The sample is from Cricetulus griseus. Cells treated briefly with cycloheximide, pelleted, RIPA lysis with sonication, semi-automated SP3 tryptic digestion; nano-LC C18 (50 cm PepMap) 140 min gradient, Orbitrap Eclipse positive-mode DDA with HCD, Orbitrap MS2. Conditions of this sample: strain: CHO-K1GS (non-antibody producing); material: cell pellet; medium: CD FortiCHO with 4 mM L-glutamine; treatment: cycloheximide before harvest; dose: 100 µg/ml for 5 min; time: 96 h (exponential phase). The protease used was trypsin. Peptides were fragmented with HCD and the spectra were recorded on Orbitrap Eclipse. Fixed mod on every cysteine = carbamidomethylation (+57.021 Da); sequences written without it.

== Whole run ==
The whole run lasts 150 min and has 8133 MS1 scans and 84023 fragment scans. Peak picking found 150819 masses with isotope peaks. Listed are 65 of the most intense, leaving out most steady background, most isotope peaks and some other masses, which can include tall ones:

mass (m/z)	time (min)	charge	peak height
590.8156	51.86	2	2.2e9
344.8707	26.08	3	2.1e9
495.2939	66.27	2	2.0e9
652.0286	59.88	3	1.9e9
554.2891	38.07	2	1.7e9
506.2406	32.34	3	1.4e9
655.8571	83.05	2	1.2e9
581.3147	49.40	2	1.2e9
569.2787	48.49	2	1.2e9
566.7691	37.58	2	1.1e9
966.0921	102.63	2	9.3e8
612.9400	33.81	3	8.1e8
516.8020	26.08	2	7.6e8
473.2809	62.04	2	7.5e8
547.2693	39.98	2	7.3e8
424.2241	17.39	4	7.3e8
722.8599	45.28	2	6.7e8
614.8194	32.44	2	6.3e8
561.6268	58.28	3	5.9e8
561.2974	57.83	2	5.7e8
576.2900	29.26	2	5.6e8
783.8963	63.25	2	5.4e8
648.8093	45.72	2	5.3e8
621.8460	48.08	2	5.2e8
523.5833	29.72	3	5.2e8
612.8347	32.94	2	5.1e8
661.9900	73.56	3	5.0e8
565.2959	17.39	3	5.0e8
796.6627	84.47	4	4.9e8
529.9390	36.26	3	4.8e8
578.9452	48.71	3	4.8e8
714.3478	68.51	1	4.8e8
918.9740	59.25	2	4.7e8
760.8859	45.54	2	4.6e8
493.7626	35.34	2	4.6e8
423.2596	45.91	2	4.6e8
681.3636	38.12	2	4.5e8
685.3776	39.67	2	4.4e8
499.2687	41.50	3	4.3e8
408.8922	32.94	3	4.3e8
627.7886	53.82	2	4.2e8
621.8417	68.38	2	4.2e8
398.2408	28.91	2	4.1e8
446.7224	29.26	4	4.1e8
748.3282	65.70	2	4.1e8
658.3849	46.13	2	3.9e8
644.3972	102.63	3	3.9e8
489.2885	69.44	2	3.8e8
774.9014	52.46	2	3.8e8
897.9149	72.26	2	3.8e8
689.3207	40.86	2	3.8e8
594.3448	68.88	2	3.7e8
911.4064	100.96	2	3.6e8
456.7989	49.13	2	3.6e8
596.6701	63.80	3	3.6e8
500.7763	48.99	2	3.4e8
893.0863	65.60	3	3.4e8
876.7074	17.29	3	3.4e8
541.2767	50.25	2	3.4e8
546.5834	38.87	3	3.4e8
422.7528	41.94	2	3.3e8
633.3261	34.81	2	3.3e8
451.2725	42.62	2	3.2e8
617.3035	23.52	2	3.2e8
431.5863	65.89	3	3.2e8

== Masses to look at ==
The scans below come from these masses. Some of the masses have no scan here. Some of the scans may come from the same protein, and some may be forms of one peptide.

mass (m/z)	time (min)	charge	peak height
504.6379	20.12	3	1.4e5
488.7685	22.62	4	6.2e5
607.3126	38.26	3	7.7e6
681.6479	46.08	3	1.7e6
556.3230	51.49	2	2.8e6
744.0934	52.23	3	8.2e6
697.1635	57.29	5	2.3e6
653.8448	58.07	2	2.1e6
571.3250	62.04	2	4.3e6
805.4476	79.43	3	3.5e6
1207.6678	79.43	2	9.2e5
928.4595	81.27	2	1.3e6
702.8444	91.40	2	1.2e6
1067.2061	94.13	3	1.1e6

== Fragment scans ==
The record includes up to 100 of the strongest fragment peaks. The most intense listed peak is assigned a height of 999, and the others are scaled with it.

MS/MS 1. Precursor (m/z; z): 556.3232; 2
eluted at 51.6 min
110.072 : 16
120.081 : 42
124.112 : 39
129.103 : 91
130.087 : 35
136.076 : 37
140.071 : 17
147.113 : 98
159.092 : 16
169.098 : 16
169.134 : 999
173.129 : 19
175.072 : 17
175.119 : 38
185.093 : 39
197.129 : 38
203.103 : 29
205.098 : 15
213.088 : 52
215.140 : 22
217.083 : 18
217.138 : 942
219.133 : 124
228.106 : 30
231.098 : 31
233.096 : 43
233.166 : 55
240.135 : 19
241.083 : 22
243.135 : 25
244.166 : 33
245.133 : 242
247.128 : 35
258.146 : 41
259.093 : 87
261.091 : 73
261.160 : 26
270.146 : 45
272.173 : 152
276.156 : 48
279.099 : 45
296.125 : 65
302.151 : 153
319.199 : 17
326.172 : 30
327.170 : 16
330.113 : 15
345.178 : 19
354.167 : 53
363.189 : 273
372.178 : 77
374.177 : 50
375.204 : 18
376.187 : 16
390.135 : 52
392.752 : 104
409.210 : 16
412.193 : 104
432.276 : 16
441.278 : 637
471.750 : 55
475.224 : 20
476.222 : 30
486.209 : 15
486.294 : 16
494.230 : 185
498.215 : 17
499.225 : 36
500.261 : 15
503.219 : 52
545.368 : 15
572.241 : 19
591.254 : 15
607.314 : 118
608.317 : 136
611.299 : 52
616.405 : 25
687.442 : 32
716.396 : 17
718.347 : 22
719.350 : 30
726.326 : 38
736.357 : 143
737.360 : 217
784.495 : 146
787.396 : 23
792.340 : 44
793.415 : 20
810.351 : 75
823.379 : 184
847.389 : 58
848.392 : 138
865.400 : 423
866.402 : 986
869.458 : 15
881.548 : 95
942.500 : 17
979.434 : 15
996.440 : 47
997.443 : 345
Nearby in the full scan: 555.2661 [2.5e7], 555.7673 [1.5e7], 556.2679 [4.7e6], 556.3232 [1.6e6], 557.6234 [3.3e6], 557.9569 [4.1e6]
Fragment annotation:
* 147.113 = y(1)+ +K
* 319.199 = y(3)+ +TA
* 545.368 = y(5)+ +LL
* 616.405 = y(6)+ +A
* 687.442 = y(7)+ +A
* 784.495 = y(8)+ +P
* 392.752 = y(8)++
* 881.548 = y(9)+ +P
* 441.278 = y(9)++
* 231.098 = b(2)+ +ET
* 129.103 = y(1)-H2O+
* 130.087 = y(1)-NH3+
* 213.088 = b(2)-H2O+
* 203.103 = a(2)+
Best hit: ETPPAALLTAK, probable, 90%
Likely also present: LMEEIMSEK, charge 2, m/z 555.27; its peaks: b(2)+ 245.133, y(2)+ 276.156, y(3)+ 363.189, b(3)+ 374.177, y(4)+ 494.230, b(4)+ 503.219, y(5)+ 607.314, y(6)+ 736.357, y(7)+ 865.400, y(8)+ 996.440

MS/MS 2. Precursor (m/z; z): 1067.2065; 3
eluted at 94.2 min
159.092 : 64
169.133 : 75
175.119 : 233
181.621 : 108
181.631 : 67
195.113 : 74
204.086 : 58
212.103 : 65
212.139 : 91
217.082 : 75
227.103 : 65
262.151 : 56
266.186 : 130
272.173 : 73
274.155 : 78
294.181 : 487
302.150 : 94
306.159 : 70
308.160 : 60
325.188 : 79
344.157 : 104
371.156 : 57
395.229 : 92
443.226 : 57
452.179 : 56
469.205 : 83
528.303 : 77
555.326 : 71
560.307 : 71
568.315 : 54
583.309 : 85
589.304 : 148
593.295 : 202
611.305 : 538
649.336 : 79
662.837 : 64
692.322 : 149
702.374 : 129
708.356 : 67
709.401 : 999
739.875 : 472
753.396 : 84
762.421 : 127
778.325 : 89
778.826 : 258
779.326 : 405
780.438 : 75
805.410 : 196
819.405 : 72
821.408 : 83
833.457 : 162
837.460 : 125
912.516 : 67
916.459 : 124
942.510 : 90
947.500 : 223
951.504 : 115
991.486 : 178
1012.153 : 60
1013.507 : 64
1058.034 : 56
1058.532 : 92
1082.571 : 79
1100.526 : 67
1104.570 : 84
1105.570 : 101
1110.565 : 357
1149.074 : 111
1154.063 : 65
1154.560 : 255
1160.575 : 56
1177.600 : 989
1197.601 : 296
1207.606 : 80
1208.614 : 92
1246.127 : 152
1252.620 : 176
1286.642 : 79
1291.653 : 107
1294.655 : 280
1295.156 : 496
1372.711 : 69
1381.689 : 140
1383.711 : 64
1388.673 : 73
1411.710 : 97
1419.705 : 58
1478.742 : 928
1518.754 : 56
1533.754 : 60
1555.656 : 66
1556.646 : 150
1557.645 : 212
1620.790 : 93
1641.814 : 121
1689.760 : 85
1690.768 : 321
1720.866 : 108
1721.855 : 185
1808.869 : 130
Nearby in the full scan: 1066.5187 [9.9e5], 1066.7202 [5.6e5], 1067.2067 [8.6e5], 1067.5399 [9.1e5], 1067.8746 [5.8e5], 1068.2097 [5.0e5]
Fragment annotation:
* 175.119 = y(1)+ +R
* 262.151 = y(2)+ +S
* 555.326 = y(5)+ +PPV
* 709.401 = y(7)+ +PG
* 780.438 = y(8)+ +A
* 837.460 = y(9)+ +G
* 951.504 = y(10)+ +N
* 1177.600 = y(12)+ +PE
* 589.304 = y(12)++
* 662.837 = y(13)++ +F
* 1381.689 = y(14)+ +G
* 1478.742 = y(15)+ +P
* 739.875 = y(15)++
* 1641.814 = y(16)+ +Y
* 821.408 = y(16)++
* 1149.074 = y(22)++
* 1197.601 = y(23)++ +P
* 1246.127 = y(24)++ +P
* 1294.655 = y(25)++ +P
* 217.082 = b(2)+ +SE
* 611.305 = b(6)+
* 708.356 = b(7)+ +P
* 805.410 = b(8)+ +P
* 1372.711 = b(13)+
* 1720.866 = b(16)+ +ANY
* 762.421 = y(8)-H2O+
* 1160.575 = y(12)-NH3+
* 1808.869 = y(18)-H2O+
* 1383.711 = y(27)-H2O++
* 593.295 = b(6)-H2O+
* 583.309 = a(6)+
* 195.113 = int. PP
* 227.103 = int. PE
* 294.181 = int. PPV
* 302.150 = int. PGF
* 395.229 = int. TPPV
* 469.205 = int. PENGA
* 568.315 = int. PPPYL
* 649.336 = int. PPPPPY
* 1295.156 = y(25)++ iso1
* 1721.855 = b(16)+ iso1
Best hit: SETPPVPPPPPYLANYPGFPENGAPGPPVSR with an M+1 precursor, confident, 99%

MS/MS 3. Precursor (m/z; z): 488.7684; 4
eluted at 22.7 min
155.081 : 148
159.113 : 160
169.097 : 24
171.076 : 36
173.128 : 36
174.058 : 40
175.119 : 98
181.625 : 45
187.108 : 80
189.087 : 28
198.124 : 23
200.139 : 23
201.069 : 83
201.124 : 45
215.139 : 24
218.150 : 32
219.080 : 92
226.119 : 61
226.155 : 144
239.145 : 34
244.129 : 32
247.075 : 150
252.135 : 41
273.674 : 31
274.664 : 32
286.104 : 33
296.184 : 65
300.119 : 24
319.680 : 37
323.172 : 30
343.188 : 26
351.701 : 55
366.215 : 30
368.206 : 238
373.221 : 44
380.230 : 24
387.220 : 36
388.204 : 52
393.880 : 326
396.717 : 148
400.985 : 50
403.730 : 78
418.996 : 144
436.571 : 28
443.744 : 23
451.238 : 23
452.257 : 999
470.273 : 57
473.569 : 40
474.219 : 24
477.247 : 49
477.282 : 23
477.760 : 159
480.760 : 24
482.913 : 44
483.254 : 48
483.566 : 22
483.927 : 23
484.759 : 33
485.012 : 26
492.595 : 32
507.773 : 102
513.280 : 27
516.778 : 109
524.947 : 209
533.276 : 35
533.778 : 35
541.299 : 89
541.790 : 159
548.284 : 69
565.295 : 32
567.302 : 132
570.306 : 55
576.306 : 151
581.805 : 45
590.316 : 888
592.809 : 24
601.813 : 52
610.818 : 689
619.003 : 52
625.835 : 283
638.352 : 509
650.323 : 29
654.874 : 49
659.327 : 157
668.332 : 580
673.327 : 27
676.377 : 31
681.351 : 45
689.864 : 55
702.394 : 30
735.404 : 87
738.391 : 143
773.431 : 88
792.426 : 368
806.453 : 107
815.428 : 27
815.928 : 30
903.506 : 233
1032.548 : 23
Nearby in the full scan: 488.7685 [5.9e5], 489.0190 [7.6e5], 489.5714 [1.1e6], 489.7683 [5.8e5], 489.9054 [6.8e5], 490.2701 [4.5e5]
Fragment annotation:
* 175.119 = y(1)+ +R
* 373.221 = y(3)+ +PT
* 470.273 = y(4)+ +P
* 477.760 = y(9)++
* 541.790 = y(10)++ +Q
* 590.316 = y(11)++ +P
* 393.880 = y(11)+++
* 625.835 = y(12)++ +A
* 689.864 = y(13)++ +Q
* 738.391 = y(14)++ +P
* 492.595 = y(14)+++
* 524.947 = y(15)+++ +P
* 815.428 = y(16)++ +G
* 576.306 = y(17)+++ +P
* 619.003 = y(18)+++ +K
* 226.155 = b(2)+ +PK
* 380.230 = b(4)+ +PG
* 477.282 = b(5)+ +P
* 239.145 = b(5)++
* 702.394 = b(7)+ +PQ
* 351.701 = b(7)++
* 773.431 = b(8)+ +A
* 387.220 = b(8)++
* 533.276 = y(10)-NH3++
* 581.805 = y(11)-NH3++
* 681.351 = y(13)-NH3++
* 343.188 = b(7)-NH3++
* 155.081 = int. PG
* 169.097 = int. AP
* 198.124 = int. PQ-CO
* 226.119 = int. PQ
* 252.135 = int. PGP
* 323.172 = int. PPQ
* 477.247 = int. PGPPQ
* 548.284 = int. PGPPQA
* 533.778 = y(10)-NH3++ iso1
* 815.928 = y(16)++ iso1
Best hit: PKPGPPQAPQGSSPRPPTR, confident, 99%

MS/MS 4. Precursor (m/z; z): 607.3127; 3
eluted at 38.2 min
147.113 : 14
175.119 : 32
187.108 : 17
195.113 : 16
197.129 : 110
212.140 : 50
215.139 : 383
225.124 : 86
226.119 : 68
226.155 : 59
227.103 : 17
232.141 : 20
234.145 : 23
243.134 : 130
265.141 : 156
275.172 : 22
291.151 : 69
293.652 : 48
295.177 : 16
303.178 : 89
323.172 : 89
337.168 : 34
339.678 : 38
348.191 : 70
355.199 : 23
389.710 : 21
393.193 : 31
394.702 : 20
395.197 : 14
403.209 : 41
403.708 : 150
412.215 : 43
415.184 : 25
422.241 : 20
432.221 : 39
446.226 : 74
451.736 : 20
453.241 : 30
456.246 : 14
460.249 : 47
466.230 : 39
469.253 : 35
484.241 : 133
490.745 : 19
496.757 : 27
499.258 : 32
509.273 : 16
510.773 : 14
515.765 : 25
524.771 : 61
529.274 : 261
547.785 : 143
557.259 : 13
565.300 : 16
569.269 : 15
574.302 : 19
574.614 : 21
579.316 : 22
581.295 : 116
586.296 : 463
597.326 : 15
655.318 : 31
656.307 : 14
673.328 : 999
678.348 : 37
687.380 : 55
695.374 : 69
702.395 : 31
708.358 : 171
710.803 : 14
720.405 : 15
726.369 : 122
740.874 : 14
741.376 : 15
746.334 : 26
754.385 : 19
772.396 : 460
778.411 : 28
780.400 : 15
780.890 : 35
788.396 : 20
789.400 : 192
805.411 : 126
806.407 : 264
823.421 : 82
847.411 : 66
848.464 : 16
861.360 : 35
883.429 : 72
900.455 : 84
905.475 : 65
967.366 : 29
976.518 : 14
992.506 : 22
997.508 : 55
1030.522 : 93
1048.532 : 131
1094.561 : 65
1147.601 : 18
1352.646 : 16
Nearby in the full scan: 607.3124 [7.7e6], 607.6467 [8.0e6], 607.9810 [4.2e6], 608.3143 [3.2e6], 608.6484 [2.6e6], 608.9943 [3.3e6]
Fragment annotation:
* 175.119 = y(1)+ +R
* 232.141 = y(2)+ +G
* 303.178 = y(3)+ +A
* 432.221 = y(4)+ +E
* 529.274 = y(5)+ +P
* 265.141 = y(5)++
* 586.296 = y(6)+ +G
* 293.652 = y(6)++
* 673.328 = y(7)+ +S
* 337.168 = y(7)++
* 772.396 = y(8)+ +V
* 900.455 = y(9)+ +Q
* 997.508 = y(10)+ +P
* 499.258 = y(10)++
* 1094.561 = y(11)+ +P
* 547.785 = y(11)++
* 1352.646 = y(13)+ +EE
* 740.874 = y(14)++ +K
* 789.400 = y(15)++ +P
* 243.134 = b(2)+ +EL
* 597.326 = b(5)+ +PKE
* 726.369 = b(6)+ +E
* 823.421 = b(7)+ +P
* 412.215 = b(7)++
* 1048.532 = b(9)+ +PQ
* 524.771 = b(9)++
* 1147.601 = b(10)+ +V
* 574.302 = b(10)++
* 569.269 = y(6)-NH3+
* 655.318 = y(7)-H2O+
* 656.307 = y(7)-NH3+
* 754.385 = y(8)-H2O+
* 883.429 = y(9)-NH3+
* 490.745 = y(10)-NH3++
* 780.400 = y(15)-H2O++
* 780.890 = y(15)-NH3++
* 225.124 = b(2)-H2O+
* 579.316 = b(5)-H2O+
* 708.358 = b(6)-H2O+
* 805.411 = b(7)-H2O+
* 403.209 = b(7)-H2O++
* 451.736 = b(8)-H2O++
* 1030.522 = b(9)-H2O+
* 515.765 = b(9)-H2O++
* 565.300 = b(10)-H2O++
* 215.139 = a(2)+
* 187.108 = int. VS
* 195.113 = int. PP
* 226.119 = int. PQ
* 226.155 = int. PK
* 227.103 = int. EP
* 323.172 = int. PPQ
* 355.199 = int. PKE
* 422.241 = int. PPQV
* 484.241 = int. PKEE
* 509.273 = int. PPQVS
* 581.295 = int. PKEEP
* 678.348 = int. PKEEPP
* 741.376 = y(14)++ iso1
Best hit: ELPKEEPPQVSGPEAGR, confident, 99%

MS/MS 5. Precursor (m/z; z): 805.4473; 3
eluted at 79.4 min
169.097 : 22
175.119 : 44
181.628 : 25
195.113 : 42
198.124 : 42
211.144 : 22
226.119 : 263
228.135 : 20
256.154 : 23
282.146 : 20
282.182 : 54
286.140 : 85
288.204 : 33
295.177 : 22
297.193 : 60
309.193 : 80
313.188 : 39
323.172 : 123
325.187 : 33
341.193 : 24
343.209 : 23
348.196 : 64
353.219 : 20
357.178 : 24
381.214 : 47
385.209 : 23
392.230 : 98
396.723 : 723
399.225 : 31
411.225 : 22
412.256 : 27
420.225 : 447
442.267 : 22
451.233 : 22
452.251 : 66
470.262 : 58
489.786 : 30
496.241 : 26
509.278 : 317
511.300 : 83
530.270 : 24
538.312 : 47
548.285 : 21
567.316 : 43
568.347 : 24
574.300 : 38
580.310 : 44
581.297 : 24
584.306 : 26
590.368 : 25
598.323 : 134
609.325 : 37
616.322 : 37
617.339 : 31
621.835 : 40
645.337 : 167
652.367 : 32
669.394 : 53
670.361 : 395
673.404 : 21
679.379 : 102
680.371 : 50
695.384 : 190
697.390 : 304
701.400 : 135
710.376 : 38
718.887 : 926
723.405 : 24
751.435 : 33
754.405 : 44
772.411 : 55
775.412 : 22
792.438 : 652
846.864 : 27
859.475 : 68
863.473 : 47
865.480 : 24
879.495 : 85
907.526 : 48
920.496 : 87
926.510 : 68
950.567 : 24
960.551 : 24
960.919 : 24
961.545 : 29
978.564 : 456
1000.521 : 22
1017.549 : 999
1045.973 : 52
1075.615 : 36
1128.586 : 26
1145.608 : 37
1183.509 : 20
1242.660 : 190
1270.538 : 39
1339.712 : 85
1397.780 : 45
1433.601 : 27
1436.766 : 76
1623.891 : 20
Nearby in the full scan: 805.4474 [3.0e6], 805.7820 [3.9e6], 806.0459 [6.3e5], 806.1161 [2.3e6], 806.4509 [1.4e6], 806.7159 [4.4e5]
Fragment annotation:
* 175.119 = y(1)+ +R
* 343.209 = y(3)+ +PA
* 511.300 = y(5)+ +PA
* 256.154 = y(5)++
* 695.384 = y(7)+ +PS
* 348.196 = y(7)++
* 792.438 = y(8)+ +P
* 396.723 = y(8)++
* 863.473 = y(9)+ +A
* 920.496 = y(10)+ +G
* 1017.549 = y(11)+ +P
* 509.278 = y(11)++
* 1145.608 = y(12)+ +Q
* 1242.660 = y(13)+ +P
* 621.835 = y(13)++
* 1339.712 = y(14)+ +P
* 670.361 = y(14)++
* 1436.766 = y(15)+ +P
* 718.887 = y(15)++
* 754.405 = y(16)++ +A
* 859.475 = y(18)++ +PL
* 286.140 = b(3)+ +EGV
* 399.225 = b(4)+ +L
* 470.262 = b(5)+ +A
* 598.323 = b(6)+ +Q
* 697.390 = b(7)+ +V
* 907.526 = b(9)+ +PL
* 978.564 = b(10)+ +A
* 1075.615 = b(11)+ +P
* 1397.780 = b(14)+ +PPQ
* 775.412 = y(8)-NH3+
* 1000.521 = y(11)-NH3+
* 1128.586 = y(12)-NH3+
* 710.376 = y(15)-NH3++
* 381.214 = b(4)-H2O+
* 452.251 = b(5)-H2O+
* 580.310 = b(6)-H2O+
* 581.297 = b(6)-NH3+
* 679.379 = b(7)-H2O+
* 960.551 = b(10)-H2O+
* 961.545 = b(10)-NH3+
* 442.267 = a(5)+
* 669.394 = a(7)+
* 950.567 = a(10)+
* 169.097 = int. AP
* 195.113 = int. PP
* 198.124 = int. PQ-CO
* 211.144 = int. PL
* 226.119 = int. PQ
* 228.135 = int. QV
* 282.146 = int. PPS
* 282.182 = int. PLA
* 313.188 = int. LAQ
* 323.172 = int. PPQ
* 325.187 = int. QVP
* 412.256 = int. VLAQ
* 420.225 = int. PPPQ
* 451.233 = int. PQPGA
* 548.285 = int. PPQPGA
* 574.300 = int. PPPQPG
Best hit: EGVLAQVPLAPPPQPGAPPSPAPAR, confident, 98%

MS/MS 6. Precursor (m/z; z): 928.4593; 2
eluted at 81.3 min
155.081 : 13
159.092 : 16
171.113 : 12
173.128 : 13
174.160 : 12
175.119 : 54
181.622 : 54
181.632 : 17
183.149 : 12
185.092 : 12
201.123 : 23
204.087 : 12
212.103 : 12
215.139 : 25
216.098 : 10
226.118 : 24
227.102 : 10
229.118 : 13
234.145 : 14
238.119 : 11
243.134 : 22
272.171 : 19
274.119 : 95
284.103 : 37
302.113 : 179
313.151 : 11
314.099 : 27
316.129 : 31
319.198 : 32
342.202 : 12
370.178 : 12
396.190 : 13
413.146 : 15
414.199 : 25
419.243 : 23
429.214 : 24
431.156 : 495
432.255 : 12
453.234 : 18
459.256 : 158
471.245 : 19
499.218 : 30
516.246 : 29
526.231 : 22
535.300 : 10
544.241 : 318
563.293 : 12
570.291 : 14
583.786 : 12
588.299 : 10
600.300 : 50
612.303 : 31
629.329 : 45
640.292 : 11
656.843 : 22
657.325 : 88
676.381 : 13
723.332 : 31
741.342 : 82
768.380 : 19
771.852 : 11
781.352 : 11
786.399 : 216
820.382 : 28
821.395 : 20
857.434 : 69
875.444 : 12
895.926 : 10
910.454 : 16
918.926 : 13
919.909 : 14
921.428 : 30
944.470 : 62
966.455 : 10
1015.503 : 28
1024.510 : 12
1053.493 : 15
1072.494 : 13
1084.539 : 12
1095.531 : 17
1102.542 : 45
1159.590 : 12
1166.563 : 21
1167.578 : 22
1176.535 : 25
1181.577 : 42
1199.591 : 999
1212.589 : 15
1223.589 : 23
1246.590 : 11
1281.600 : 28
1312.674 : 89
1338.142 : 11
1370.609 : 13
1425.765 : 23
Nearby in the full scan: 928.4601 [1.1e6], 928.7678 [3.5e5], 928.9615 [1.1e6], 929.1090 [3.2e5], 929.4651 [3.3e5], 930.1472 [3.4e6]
Fragment annotation:
* 234.145 = y(2)+ +SK
* 459.256 = y(4)+ +PQ
* 588.299 = y(5)+ +E
* 786.399 = y(7)+ +PT
* 857.434 = y(8)+ +A
* 944.470 = y(9)+ +S
* 1015.503 = y(10)+ +A
* 1102.542 = y(11)+ +S
* 1199.591 = y(12)+ +P
* 600.300 = y(12)++
* 1312.674 = y(13)+ +L
* 656.843 = y(13)++
* 1425.765 = y(14)+ +L
* 302.113 = b(2)+ +DW
* 431.156 = b(3)+ +E
* 544.241 = b(4)+ +L
* 657.325 = b(5)+ +L
* 1167.578 = b(11)+
* 570.291 = y(5)-H2O+
* 1181.577 = y(12)-H2O+
* 284.103 = b(2)-H2O+
* 413.146 = b(3)-H2O+
* 526.231 = b(4)-H2O+
* 274.119 = a(2)+
* 516.246 = a(4)+
* 629.329 = a(5)+
* 185.092 = int. PS
* 215.139 = int. EL-CO
* 216.098 = int. QS
* 226.118 = int. PQ
* 227.102 = int. EP
* 243.134 = int. EL
* 313.151 = int. PQS
* 316.129 = int. WE
* 414.199 = int. PSASA
* 429.214 = int. WEL
* 640.292 = int. PTEPQS
* 159.092 = imm. W
Best hit: DWELLPSASAPTEPQSK, confident, 99%

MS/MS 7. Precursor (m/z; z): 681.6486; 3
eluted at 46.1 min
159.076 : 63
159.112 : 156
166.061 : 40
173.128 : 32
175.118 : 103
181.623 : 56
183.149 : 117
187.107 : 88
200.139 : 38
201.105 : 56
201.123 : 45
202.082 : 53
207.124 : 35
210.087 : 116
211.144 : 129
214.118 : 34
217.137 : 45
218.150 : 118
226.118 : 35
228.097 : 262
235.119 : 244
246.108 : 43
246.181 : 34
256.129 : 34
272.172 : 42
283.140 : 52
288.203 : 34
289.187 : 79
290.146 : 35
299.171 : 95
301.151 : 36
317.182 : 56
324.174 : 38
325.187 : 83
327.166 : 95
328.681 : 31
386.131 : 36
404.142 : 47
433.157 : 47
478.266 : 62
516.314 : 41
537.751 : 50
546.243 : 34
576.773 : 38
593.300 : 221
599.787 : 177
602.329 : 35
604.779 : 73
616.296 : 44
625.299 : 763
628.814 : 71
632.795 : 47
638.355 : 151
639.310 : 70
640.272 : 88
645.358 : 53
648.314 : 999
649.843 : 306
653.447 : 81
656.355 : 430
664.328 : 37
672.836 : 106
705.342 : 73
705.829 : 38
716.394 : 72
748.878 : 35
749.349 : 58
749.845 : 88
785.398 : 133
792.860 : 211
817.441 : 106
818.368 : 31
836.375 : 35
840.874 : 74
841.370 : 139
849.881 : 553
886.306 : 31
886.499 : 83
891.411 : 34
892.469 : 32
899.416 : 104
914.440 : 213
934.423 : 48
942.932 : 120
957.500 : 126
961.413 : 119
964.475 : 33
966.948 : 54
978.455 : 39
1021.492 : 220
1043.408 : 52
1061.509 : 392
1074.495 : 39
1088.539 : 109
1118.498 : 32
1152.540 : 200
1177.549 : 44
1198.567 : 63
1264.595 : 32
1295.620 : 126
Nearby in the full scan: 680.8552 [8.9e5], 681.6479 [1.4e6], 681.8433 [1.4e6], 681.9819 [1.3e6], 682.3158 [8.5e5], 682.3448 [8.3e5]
Fragment annotation:
* 175.118 = y(1)+ +R
* 656.355 = y(6)+
* 328.681 = y(6)++
* 785.398 = y(7)+ +E
* 914.440 = y(8)+ +E
* 1061.509 = y(9)+ +F
* 1198.567 = y(10)+ +H
* 599.787 = y(10)++
* 1295.620 = y(11)+ +P
* 648.314 = y(11)++
* 705.829 = y(12)++ +D
* 749.349 = y(13)++ +S
* 792.860 = y(14)++ +S
* 849.881 = y(15)++ +N
* 899.416 = y(16)++ +V
* 942.932 = y(17)++ +S
* 159.076 = b(2)+ +AS
* 246.108 = b(3)+ +S
* 639.310 = y(11)-H2O++
* 840.874 = y(15)-H2O++
* 841.370 = y(15)-NH3++
* 934.423 = y(17)-NH3++
* 228.097 = b(3)-H2O+
* 327.166 = b(4)-H2O+
* 159.112 = int. SV-CO
* 187.107 = int. SV
* 202.082 = int. NS
* 207.124 = int. PH-CO
* 214.118 = int. VN
* 235.119 = int. PH
* 283.140 = int. SVN-H2O
* 301.151 = int. SVN
* 404.142 = int. NSSD
* 640.272 = int. PHFEE
* 749.845 = y(13)++ iso1
Best hit: ASSVNSSDPHFEEPGPMVR, confident, 99%
Likely also present: LPMGM(ox)TAENLAAK, charge 2, m/z 681.84; its peaks: b(2)+ 211.144, y(2)+ 218.150, y(3)+ 289.187, y(5)+ 516.314, b(5)+ 546.243, y(6)+ 645.358, y(7)+ 716.394, y(8)+ 817.441, b(9)+ 961.413, y(9)+ 964.475, y(10)+ 1021.492, b(10)+ 1074.495, y(11)+ 1152.540

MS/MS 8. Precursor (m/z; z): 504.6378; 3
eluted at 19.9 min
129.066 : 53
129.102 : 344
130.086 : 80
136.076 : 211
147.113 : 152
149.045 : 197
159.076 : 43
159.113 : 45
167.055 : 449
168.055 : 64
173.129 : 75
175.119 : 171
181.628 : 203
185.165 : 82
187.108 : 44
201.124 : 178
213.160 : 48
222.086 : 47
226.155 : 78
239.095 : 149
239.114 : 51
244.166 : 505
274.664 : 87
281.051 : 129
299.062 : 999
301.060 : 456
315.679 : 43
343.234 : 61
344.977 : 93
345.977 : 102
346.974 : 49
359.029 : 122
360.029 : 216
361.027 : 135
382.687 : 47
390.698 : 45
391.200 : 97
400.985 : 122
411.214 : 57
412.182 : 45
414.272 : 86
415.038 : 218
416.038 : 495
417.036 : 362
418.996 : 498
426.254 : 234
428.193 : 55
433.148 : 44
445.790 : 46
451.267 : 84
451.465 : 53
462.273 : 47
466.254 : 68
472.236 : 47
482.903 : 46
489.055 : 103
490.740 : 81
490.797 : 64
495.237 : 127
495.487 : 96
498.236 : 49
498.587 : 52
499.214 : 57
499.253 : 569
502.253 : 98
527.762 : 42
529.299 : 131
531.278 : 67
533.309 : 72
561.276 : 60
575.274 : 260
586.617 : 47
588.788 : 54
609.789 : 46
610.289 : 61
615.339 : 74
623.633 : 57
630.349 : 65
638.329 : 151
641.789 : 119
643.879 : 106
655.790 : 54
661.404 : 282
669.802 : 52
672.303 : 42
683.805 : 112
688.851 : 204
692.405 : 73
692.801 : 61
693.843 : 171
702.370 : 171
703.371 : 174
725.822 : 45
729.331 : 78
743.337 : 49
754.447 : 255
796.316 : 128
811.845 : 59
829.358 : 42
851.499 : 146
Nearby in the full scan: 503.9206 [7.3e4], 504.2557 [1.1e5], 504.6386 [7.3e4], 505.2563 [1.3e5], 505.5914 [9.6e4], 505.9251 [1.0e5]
Fragment annotation:
* 147.113 = y(1)+ +K
* 343.234 = y(3)+ +PV
* 754.447 = y(7)+
* 851.499 = y(8)+ +P
* 426.254 = y(8)++
* 643.879 = y(13)++
* 692.405 = y(14)++ +P
* 226.155 = b(2)+ +KP
* 451.267 = b(5)+ +PAG
* 274.664 = b(6)++ +P
* 661.404 = b(7)+ +L
* 129.102 = y(1)-H2O+
* 130.086 = y(1)-NH3+
Best hit: KPPAGPLPPGKEPVK, probable, 90%

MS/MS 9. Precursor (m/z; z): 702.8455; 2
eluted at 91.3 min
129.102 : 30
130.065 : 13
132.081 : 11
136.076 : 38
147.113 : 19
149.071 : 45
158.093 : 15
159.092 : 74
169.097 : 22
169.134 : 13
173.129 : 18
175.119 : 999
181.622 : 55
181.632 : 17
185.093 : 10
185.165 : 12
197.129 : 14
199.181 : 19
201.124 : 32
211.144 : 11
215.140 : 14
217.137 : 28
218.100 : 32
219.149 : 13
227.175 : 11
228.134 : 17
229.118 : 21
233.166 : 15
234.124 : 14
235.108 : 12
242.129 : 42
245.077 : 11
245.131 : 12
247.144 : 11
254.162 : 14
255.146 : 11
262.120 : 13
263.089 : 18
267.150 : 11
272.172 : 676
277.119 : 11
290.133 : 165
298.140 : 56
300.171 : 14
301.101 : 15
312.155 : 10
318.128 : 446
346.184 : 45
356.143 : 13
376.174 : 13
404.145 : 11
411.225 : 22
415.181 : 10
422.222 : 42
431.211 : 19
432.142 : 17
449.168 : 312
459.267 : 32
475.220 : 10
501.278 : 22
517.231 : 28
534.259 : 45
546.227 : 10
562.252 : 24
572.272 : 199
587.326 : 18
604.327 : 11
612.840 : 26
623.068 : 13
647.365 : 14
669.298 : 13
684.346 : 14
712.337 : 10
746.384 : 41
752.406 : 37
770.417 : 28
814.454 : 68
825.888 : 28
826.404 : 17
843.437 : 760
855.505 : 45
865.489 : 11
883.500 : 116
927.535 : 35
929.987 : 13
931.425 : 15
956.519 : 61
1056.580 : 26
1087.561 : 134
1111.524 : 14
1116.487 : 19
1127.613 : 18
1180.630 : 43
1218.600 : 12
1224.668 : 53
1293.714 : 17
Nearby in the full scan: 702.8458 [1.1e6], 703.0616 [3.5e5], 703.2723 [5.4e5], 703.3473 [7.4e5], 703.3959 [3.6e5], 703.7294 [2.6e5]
Fragment annotation:
* 175.119 = y(1)+ +R
* 272.172 = y(2)+ +P
* 746.384 = y(6)+
* 843.437 = y(7)+ +P
* 422.222 = y(7)++
* 956.519 = y(8)+ +I
* 1087.561 = y(9)+ +M
* 1218.600 = y(10)+ +M
* 318.128 = b(2)+ +WM
* 449.168 = b(3)+ +M
* 562.252 = b(4)+ +I
* 158.093 = y(1)-NH3+
* 254.162 = y(2)-H2O+
* 255.146 = y(2)-NH3+
* 826.404 = y(7)-NH3+
* 290.133 = a(2)+
* 534.259 = a(4)+
* 211.144 = int. IP
* 217.137 = int. MI-CO
* 245.131 = int. MI
* 263.089 = int. MM
* 312.155 = int. VDP
* 376.174 = int. MMI
* 475.220 = int. PYVD
* 572.272 = int. PPYVD
* 136.076 = imm. Y
* 159.092 = imm. W
Best hit: WMMIPPYVDPR, confident, 99%
Likely also present: VRQDLASLPAELINQIGNR, charge 3, m/z 703.06; its peaks: y(3)+ 346.184, y(4)+ 459.267, y(5)+ 587.326, b(7)+ 770.417, y(7)+ 814.454, b(8)+ 883.500, y(8)+ 927.535, y(9)+ 1056.580, y(10)+ 1127.613, b(11)+ 1180.630, y(11)+ 1224.668, b(12)+ 1293.714

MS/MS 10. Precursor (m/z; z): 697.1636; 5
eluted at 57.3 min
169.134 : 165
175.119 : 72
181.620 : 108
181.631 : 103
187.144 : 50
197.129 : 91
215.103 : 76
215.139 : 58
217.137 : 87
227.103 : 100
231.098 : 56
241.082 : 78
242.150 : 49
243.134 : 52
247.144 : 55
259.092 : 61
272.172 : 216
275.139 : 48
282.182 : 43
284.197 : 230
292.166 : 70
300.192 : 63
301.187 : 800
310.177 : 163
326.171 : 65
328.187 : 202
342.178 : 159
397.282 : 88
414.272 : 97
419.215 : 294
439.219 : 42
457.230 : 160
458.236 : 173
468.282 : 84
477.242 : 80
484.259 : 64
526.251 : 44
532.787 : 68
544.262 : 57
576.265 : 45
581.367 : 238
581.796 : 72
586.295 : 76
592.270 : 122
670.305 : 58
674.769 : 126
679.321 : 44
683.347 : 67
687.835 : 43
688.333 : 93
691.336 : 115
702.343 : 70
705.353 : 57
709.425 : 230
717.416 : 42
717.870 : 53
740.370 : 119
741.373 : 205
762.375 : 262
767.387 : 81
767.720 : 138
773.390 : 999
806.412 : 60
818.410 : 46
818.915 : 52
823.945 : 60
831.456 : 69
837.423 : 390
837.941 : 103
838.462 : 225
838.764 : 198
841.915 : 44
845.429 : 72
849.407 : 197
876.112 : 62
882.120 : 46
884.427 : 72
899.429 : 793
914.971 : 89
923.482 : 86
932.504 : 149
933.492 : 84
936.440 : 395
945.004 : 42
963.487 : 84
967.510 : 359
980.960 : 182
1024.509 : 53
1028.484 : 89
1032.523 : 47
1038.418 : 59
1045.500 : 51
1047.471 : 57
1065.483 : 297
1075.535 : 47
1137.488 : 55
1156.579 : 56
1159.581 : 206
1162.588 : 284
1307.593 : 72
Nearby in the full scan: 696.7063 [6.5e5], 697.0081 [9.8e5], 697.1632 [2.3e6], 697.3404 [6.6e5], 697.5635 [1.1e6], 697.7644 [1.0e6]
Fragment annotation:
* 175.119 = y(1)+ +R
* 272.172 = y(2)+ +P
* 458.236 = y(4)+ +GE
* 586.295 = y(5)+ +Q
* 683.347 = y(6)+ +P
* 342.178 = y(6)++
* 740.370 = y(7)+ +G
* 837.423 = y(8)+ +P
* 419.215 = y(8)++
* 1162.588 = y(11)+ +PEV
* 581.796 = y(11)++
* 717.870 = y(14)++ +GSK
* 963.487 = y(19)++
* 1075.535 = y(21)++ +SH
* 1159.581 = y(23)++ +PA
* 773.390 = y(23)+++
* 806.412 = y(24)+++ +V
* 838.764 = y(25)+++ +P
* 468.282 = b(4)+
* 581.367 = b(5)+ +L
* 709.425 = b(6)+ +Q
* 838.462 = b(7)+ +E
* 967.510 = b(8)+ +E
* 484.259 = b(8)++
* 532.787 = b(9)++ +P
* 882.120 = b(25)+++
* 933.492 = b(27)+++ +PG
* 282.182 = b(5)-H2O++
* 326.171 = int. EPV
* 741.373 = y(7)+ iso1
Best hit: KPELLQEEPVPASHSSGFLGSKPEVPGPQGEPR with an M+1 precursor, confident, 99%

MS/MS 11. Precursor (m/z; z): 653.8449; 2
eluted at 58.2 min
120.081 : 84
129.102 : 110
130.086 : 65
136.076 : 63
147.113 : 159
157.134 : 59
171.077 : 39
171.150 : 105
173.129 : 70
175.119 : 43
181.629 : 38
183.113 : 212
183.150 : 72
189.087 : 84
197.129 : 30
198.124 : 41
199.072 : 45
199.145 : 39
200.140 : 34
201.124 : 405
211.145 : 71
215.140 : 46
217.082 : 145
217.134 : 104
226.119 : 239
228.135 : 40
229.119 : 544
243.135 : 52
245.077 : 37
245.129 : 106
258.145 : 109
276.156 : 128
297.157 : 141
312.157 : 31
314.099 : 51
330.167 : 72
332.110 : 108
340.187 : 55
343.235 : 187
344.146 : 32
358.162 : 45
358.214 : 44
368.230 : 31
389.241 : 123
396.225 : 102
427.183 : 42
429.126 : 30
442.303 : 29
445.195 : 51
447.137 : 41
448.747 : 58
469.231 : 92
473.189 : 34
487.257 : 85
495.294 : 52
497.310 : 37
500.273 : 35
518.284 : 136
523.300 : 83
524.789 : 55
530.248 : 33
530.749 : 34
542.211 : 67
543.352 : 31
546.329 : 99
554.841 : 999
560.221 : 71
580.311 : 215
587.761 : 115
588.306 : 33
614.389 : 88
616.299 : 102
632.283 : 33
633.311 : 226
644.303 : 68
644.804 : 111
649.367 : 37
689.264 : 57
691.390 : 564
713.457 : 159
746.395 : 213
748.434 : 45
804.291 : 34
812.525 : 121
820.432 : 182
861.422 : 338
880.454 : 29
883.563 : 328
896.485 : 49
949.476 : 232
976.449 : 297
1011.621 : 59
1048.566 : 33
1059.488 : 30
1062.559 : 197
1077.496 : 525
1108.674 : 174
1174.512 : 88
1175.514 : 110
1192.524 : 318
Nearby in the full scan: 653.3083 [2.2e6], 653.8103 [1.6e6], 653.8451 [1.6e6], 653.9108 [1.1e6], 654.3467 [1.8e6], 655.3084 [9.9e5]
Fragment annotation:
* 175.119 = y(1)+ +R
* 523.300 = y(5)+
* 691.390 = y(7)+ +PA
* 820.432 = y(8)+ +E
* 949.476 = y(9)+ +E
* 1062.559 = y(10)+ +L
* 580.311 = y(11)++ +P
* 245.129 = b(2)+ +FP
* 358.214 = b(3)+ +L
* 487.257 = b(4)+ +E
* 616.299 = b(5)+ +E
* 217.134 = a(2)+
* 588.306 = a(5)+
* 120.081 = imm. F
Best hit: FPLEEPAPPGPR, confident, 99%

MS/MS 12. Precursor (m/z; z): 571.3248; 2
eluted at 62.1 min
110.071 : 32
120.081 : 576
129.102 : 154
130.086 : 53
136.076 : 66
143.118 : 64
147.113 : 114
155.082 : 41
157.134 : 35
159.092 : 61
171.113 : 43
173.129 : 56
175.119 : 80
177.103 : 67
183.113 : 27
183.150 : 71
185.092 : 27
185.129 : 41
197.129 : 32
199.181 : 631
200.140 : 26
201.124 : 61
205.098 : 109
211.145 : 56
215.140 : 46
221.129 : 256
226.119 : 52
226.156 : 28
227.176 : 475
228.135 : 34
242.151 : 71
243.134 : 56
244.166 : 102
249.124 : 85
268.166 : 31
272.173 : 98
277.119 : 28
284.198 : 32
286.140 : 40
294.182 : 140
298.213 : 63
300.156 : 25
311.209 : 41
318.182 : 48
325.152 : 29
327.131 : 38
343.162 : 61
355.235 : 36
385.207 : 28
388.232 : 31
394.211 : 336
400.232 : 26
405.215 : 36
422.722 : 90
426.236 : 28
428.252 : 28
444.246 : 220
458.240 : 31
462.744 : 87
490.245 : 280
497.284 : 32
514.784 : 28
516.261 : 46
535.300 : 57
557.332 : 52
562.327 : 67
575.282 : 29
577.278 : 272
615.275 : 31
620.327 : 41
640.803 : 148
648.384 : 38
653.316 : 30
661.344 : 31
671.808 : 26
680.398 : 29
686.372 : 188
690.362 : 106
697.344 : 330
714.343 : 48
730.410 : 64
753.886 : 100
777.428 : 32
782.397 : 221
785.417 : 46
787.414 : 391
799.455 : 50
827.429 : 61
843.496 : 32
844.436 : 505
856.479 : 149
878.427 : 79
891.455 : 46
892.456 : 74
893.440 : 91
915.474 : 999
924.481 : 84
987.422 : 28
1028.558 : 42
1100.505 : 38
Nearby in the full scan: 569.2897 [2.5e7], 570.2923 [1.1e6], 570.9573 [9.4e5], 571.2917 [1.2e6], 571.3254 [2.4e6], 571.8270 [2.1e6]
Fragment annotation:
* 175.119 = y(1)+ +R
* 490.245 = y(4)+ +PMS
* 577.278 = y(5)+ +S
* 690.362 = y(6)+ +L
* 787.414 = y(7)+ +P
* 394.211 = y(7)++
* 844.436 = y(8)+ +G
* 422.722 = y(8)++
* 915.474 = y(9)+ +A
* 458.240 = y(9)++
* 1028.558 = y(10)+ +L
* 514.784 = y(10)++
* 227.176 = b(2)+ +LL
* 298.213 = b(3)+ +A
* 355.235 = b(4)+ +G
* 385.207 = y(7)-H2O++
* 199.181 = a(2)+
* 155.082 = int. GP
* 157.134 = int. LA-CO
* 173.129 = int. LS-CO
* 183.113 = int. LS-H2O
* 183.150 = int. PL-CO
* 185.092 = int. SP
* 185.129 = int. LA
* 201.124 = int. LS
* 211.145 = int. PL
* 226.119 = int. AGP
* 242.151 = int. LAG
* 268.166 = int. GPL
Best hit: LLAGPLSPMSR, confident, 99%

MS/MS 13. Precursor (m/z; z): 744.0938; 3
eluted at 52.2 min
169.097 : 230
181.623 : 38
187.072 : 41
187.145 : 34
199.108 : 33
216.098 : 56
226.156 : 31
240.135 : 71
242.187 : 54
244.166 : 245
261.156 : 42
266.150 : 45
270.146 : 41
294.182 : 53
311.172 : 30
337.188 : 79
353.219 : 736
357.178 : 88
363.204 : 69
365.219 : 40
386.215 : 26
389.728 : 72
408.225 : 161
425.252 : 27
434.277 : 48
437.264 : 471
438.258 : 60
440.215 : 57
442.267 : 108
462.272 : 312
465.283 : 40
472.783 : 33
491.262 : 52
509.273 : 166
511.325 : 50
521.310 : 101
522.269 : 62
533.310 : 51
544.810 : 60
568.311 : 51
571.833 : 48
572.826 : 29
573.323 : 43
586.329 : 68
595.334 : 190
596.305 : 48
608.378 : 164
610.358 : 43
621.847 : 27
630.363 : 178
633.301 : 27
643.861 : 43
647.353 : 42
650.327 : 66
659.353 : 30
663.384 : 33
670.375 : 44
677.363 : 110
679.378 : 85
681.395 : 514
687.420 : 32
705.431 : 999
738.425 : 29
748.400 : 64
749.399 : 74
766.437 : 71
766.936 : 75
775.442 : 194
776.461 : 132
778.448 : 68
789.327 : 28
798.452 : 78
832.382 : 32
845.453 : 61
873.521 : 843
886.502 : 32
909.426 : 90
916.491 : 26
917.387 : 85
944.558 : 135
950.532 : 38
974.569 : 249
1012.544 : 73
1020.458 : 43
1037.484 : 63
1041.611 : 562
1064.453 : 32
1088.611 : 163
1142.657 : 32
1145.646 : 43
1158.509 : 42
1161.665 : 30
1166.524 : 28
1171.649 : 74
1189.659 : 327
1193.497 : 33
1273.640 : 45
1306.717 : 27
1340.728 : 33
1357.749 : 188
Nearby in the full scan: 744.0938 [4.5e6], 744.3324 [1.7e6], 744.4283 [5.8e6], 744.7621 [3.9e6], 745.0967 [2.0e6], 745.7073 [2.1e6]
Fragment annotation:
* 244.166 = y(2)+ +PK
* 511.325 = y(5)+ +PAV
* 608.378 = y(6)+ +P
* 705.431 = y(7)+ +P
* 353.219 = y(7)++
* 776.461 = y(8)+ +A
* 873.521 = y(9)+ +P
* 437.264 = y(9)++
* 944.558 = y(10)+ +A
* 472.783 = y(10)++
* 1041.611 = y(11)+ +P
* 521.310 = y(11)++
* 1142.657 = y(12)+ +T
* 571.833 = y(12)++
* 775.442 = y(16)++
* 242.187 = b(2)+ +LK
* 442.267 = b(4)+ +AE
* 610.358 = b(6)+ +PA
* 681.395 = b(7)+ +A
* 778.448 = b(8)+ +P
* 389.728 = b(8)++
* 438.258 = b(9)++ +P
* 974.569 = b(10)+ +V
* 1088.611 = b(11)+ +N
* 544.810 = b(11)++
* 1189.659 = b(12)+ +T
* 595.334 = b(12)++
* 643.861 = b(13)++ +P
* 1357.749 = b(14)+ +A
* 679.378 = b(14)++
* 226.156 = y(2)-H2O+
* 766.437 = y(16)-H2O++
* 766.936 = y(16)-NH3++
* 261.156 = b(5)-H2O++
* 663.384 = b(7)-H2O+
* 1171.649 = b(12)-H2O+
* 586.329 = b(12)-H2O++
* 1340.728 = b(14)-NH3+
* 670.375 = b(14)-H2O++
* 1161.665 = a(12)+
* 169.097 = int. PA
* 199.108 = int. TP
* 216.098 = int. NT
* 240.135 = int. PAA
* 266.150 = int. APP
* 270.146 = int. TPA
* 294.182 = int. PPV
* 311.172 = int. PVN
* 337.188 = int. PAAP
* 363.204 = int. PAPP
* 365.219 = int. APPV
* 462.272 = int. PPPAV
* 509.273 = int. PPVNT
* 533.310 = int. PAAPPV
Best hit: LKAEPAAPPVNTPAPAPPPAVPK, confident, 99%
Likely also present: ADETKDEQFEQCVQNFNK, charge 3, m/z 744.00; its peaks: b(2)+ 187.072, y(3)+ 408.225, y(4)+ 522.269, y(5)+ 650.327, y(6)+ 749.399, b(7)+ 789.327, y(7)+ 909.426, b(8)+ 917.387, y(8)+ 1037.484, b(9)+ 1064.453, y(9)+ 1166.524, b(10)+ 1193.497

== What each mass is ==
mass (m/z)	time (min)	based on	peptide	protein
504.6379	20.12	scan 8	KPPAGPLPPGKEPVK	Prrc2a
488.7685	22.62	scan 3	PKPGPPQAPQGSSPRPPTR	Prrc2a
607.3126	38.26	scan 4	ELPKEEPPQVSGPEAGR	Prrc2a
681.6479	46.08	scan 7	ASSVNSSDPHFEEPGPMVR	Prrc2a
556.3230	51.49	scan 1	ETPPAALLTAK	Prrc2a
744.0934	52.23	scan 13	LKAEPAAPPVNTPAPAPPPAVPK	Prrc2a
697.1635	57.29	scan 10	KPELLQEEPVPASHSSGFLGSKPEVPGPQGEPR with an M+1 precursor	Prrc2a
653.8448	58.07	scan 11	FPLEEPAPPGPR	Prrc2a
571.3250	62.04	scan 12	LLAGPLSPMSR	Prrc2a
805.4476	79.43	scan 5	EGVLAQVPLAPPPQPGAPPSPAPAR	Prrc2a
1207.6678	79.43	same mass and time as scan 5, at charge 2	EGVLAQVPLAPPPQPGAPPSPAPAR	Prrc2a
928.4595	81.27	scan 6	DWELLPSASAPTEPQSK	Prrc2a
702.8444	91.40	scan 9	WMMIPPYVDPR	Prrc2a
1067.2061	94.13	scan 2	SETPPVPPPPPYLANYPGFPENGAPGPPVSR with an M+1 precursor	Prrc2a

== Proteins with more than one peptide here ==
- Scans 1, 2, 3, 4, 5, 6, 7, 8, 9, 10, 11, 12 and 13: 13 peptides of Protein PRRC2A isoform X2 (Prrc2a, A0A9J7F0M1). These scans cover residues 502-524, 724-734, 824-866, 888-904, 1132-1156, 1201-1215, 1218-1228, 1353-1363, 1513-1531, 1537-1555, 1581-1613 and 1815-1831 of its 2174 residues.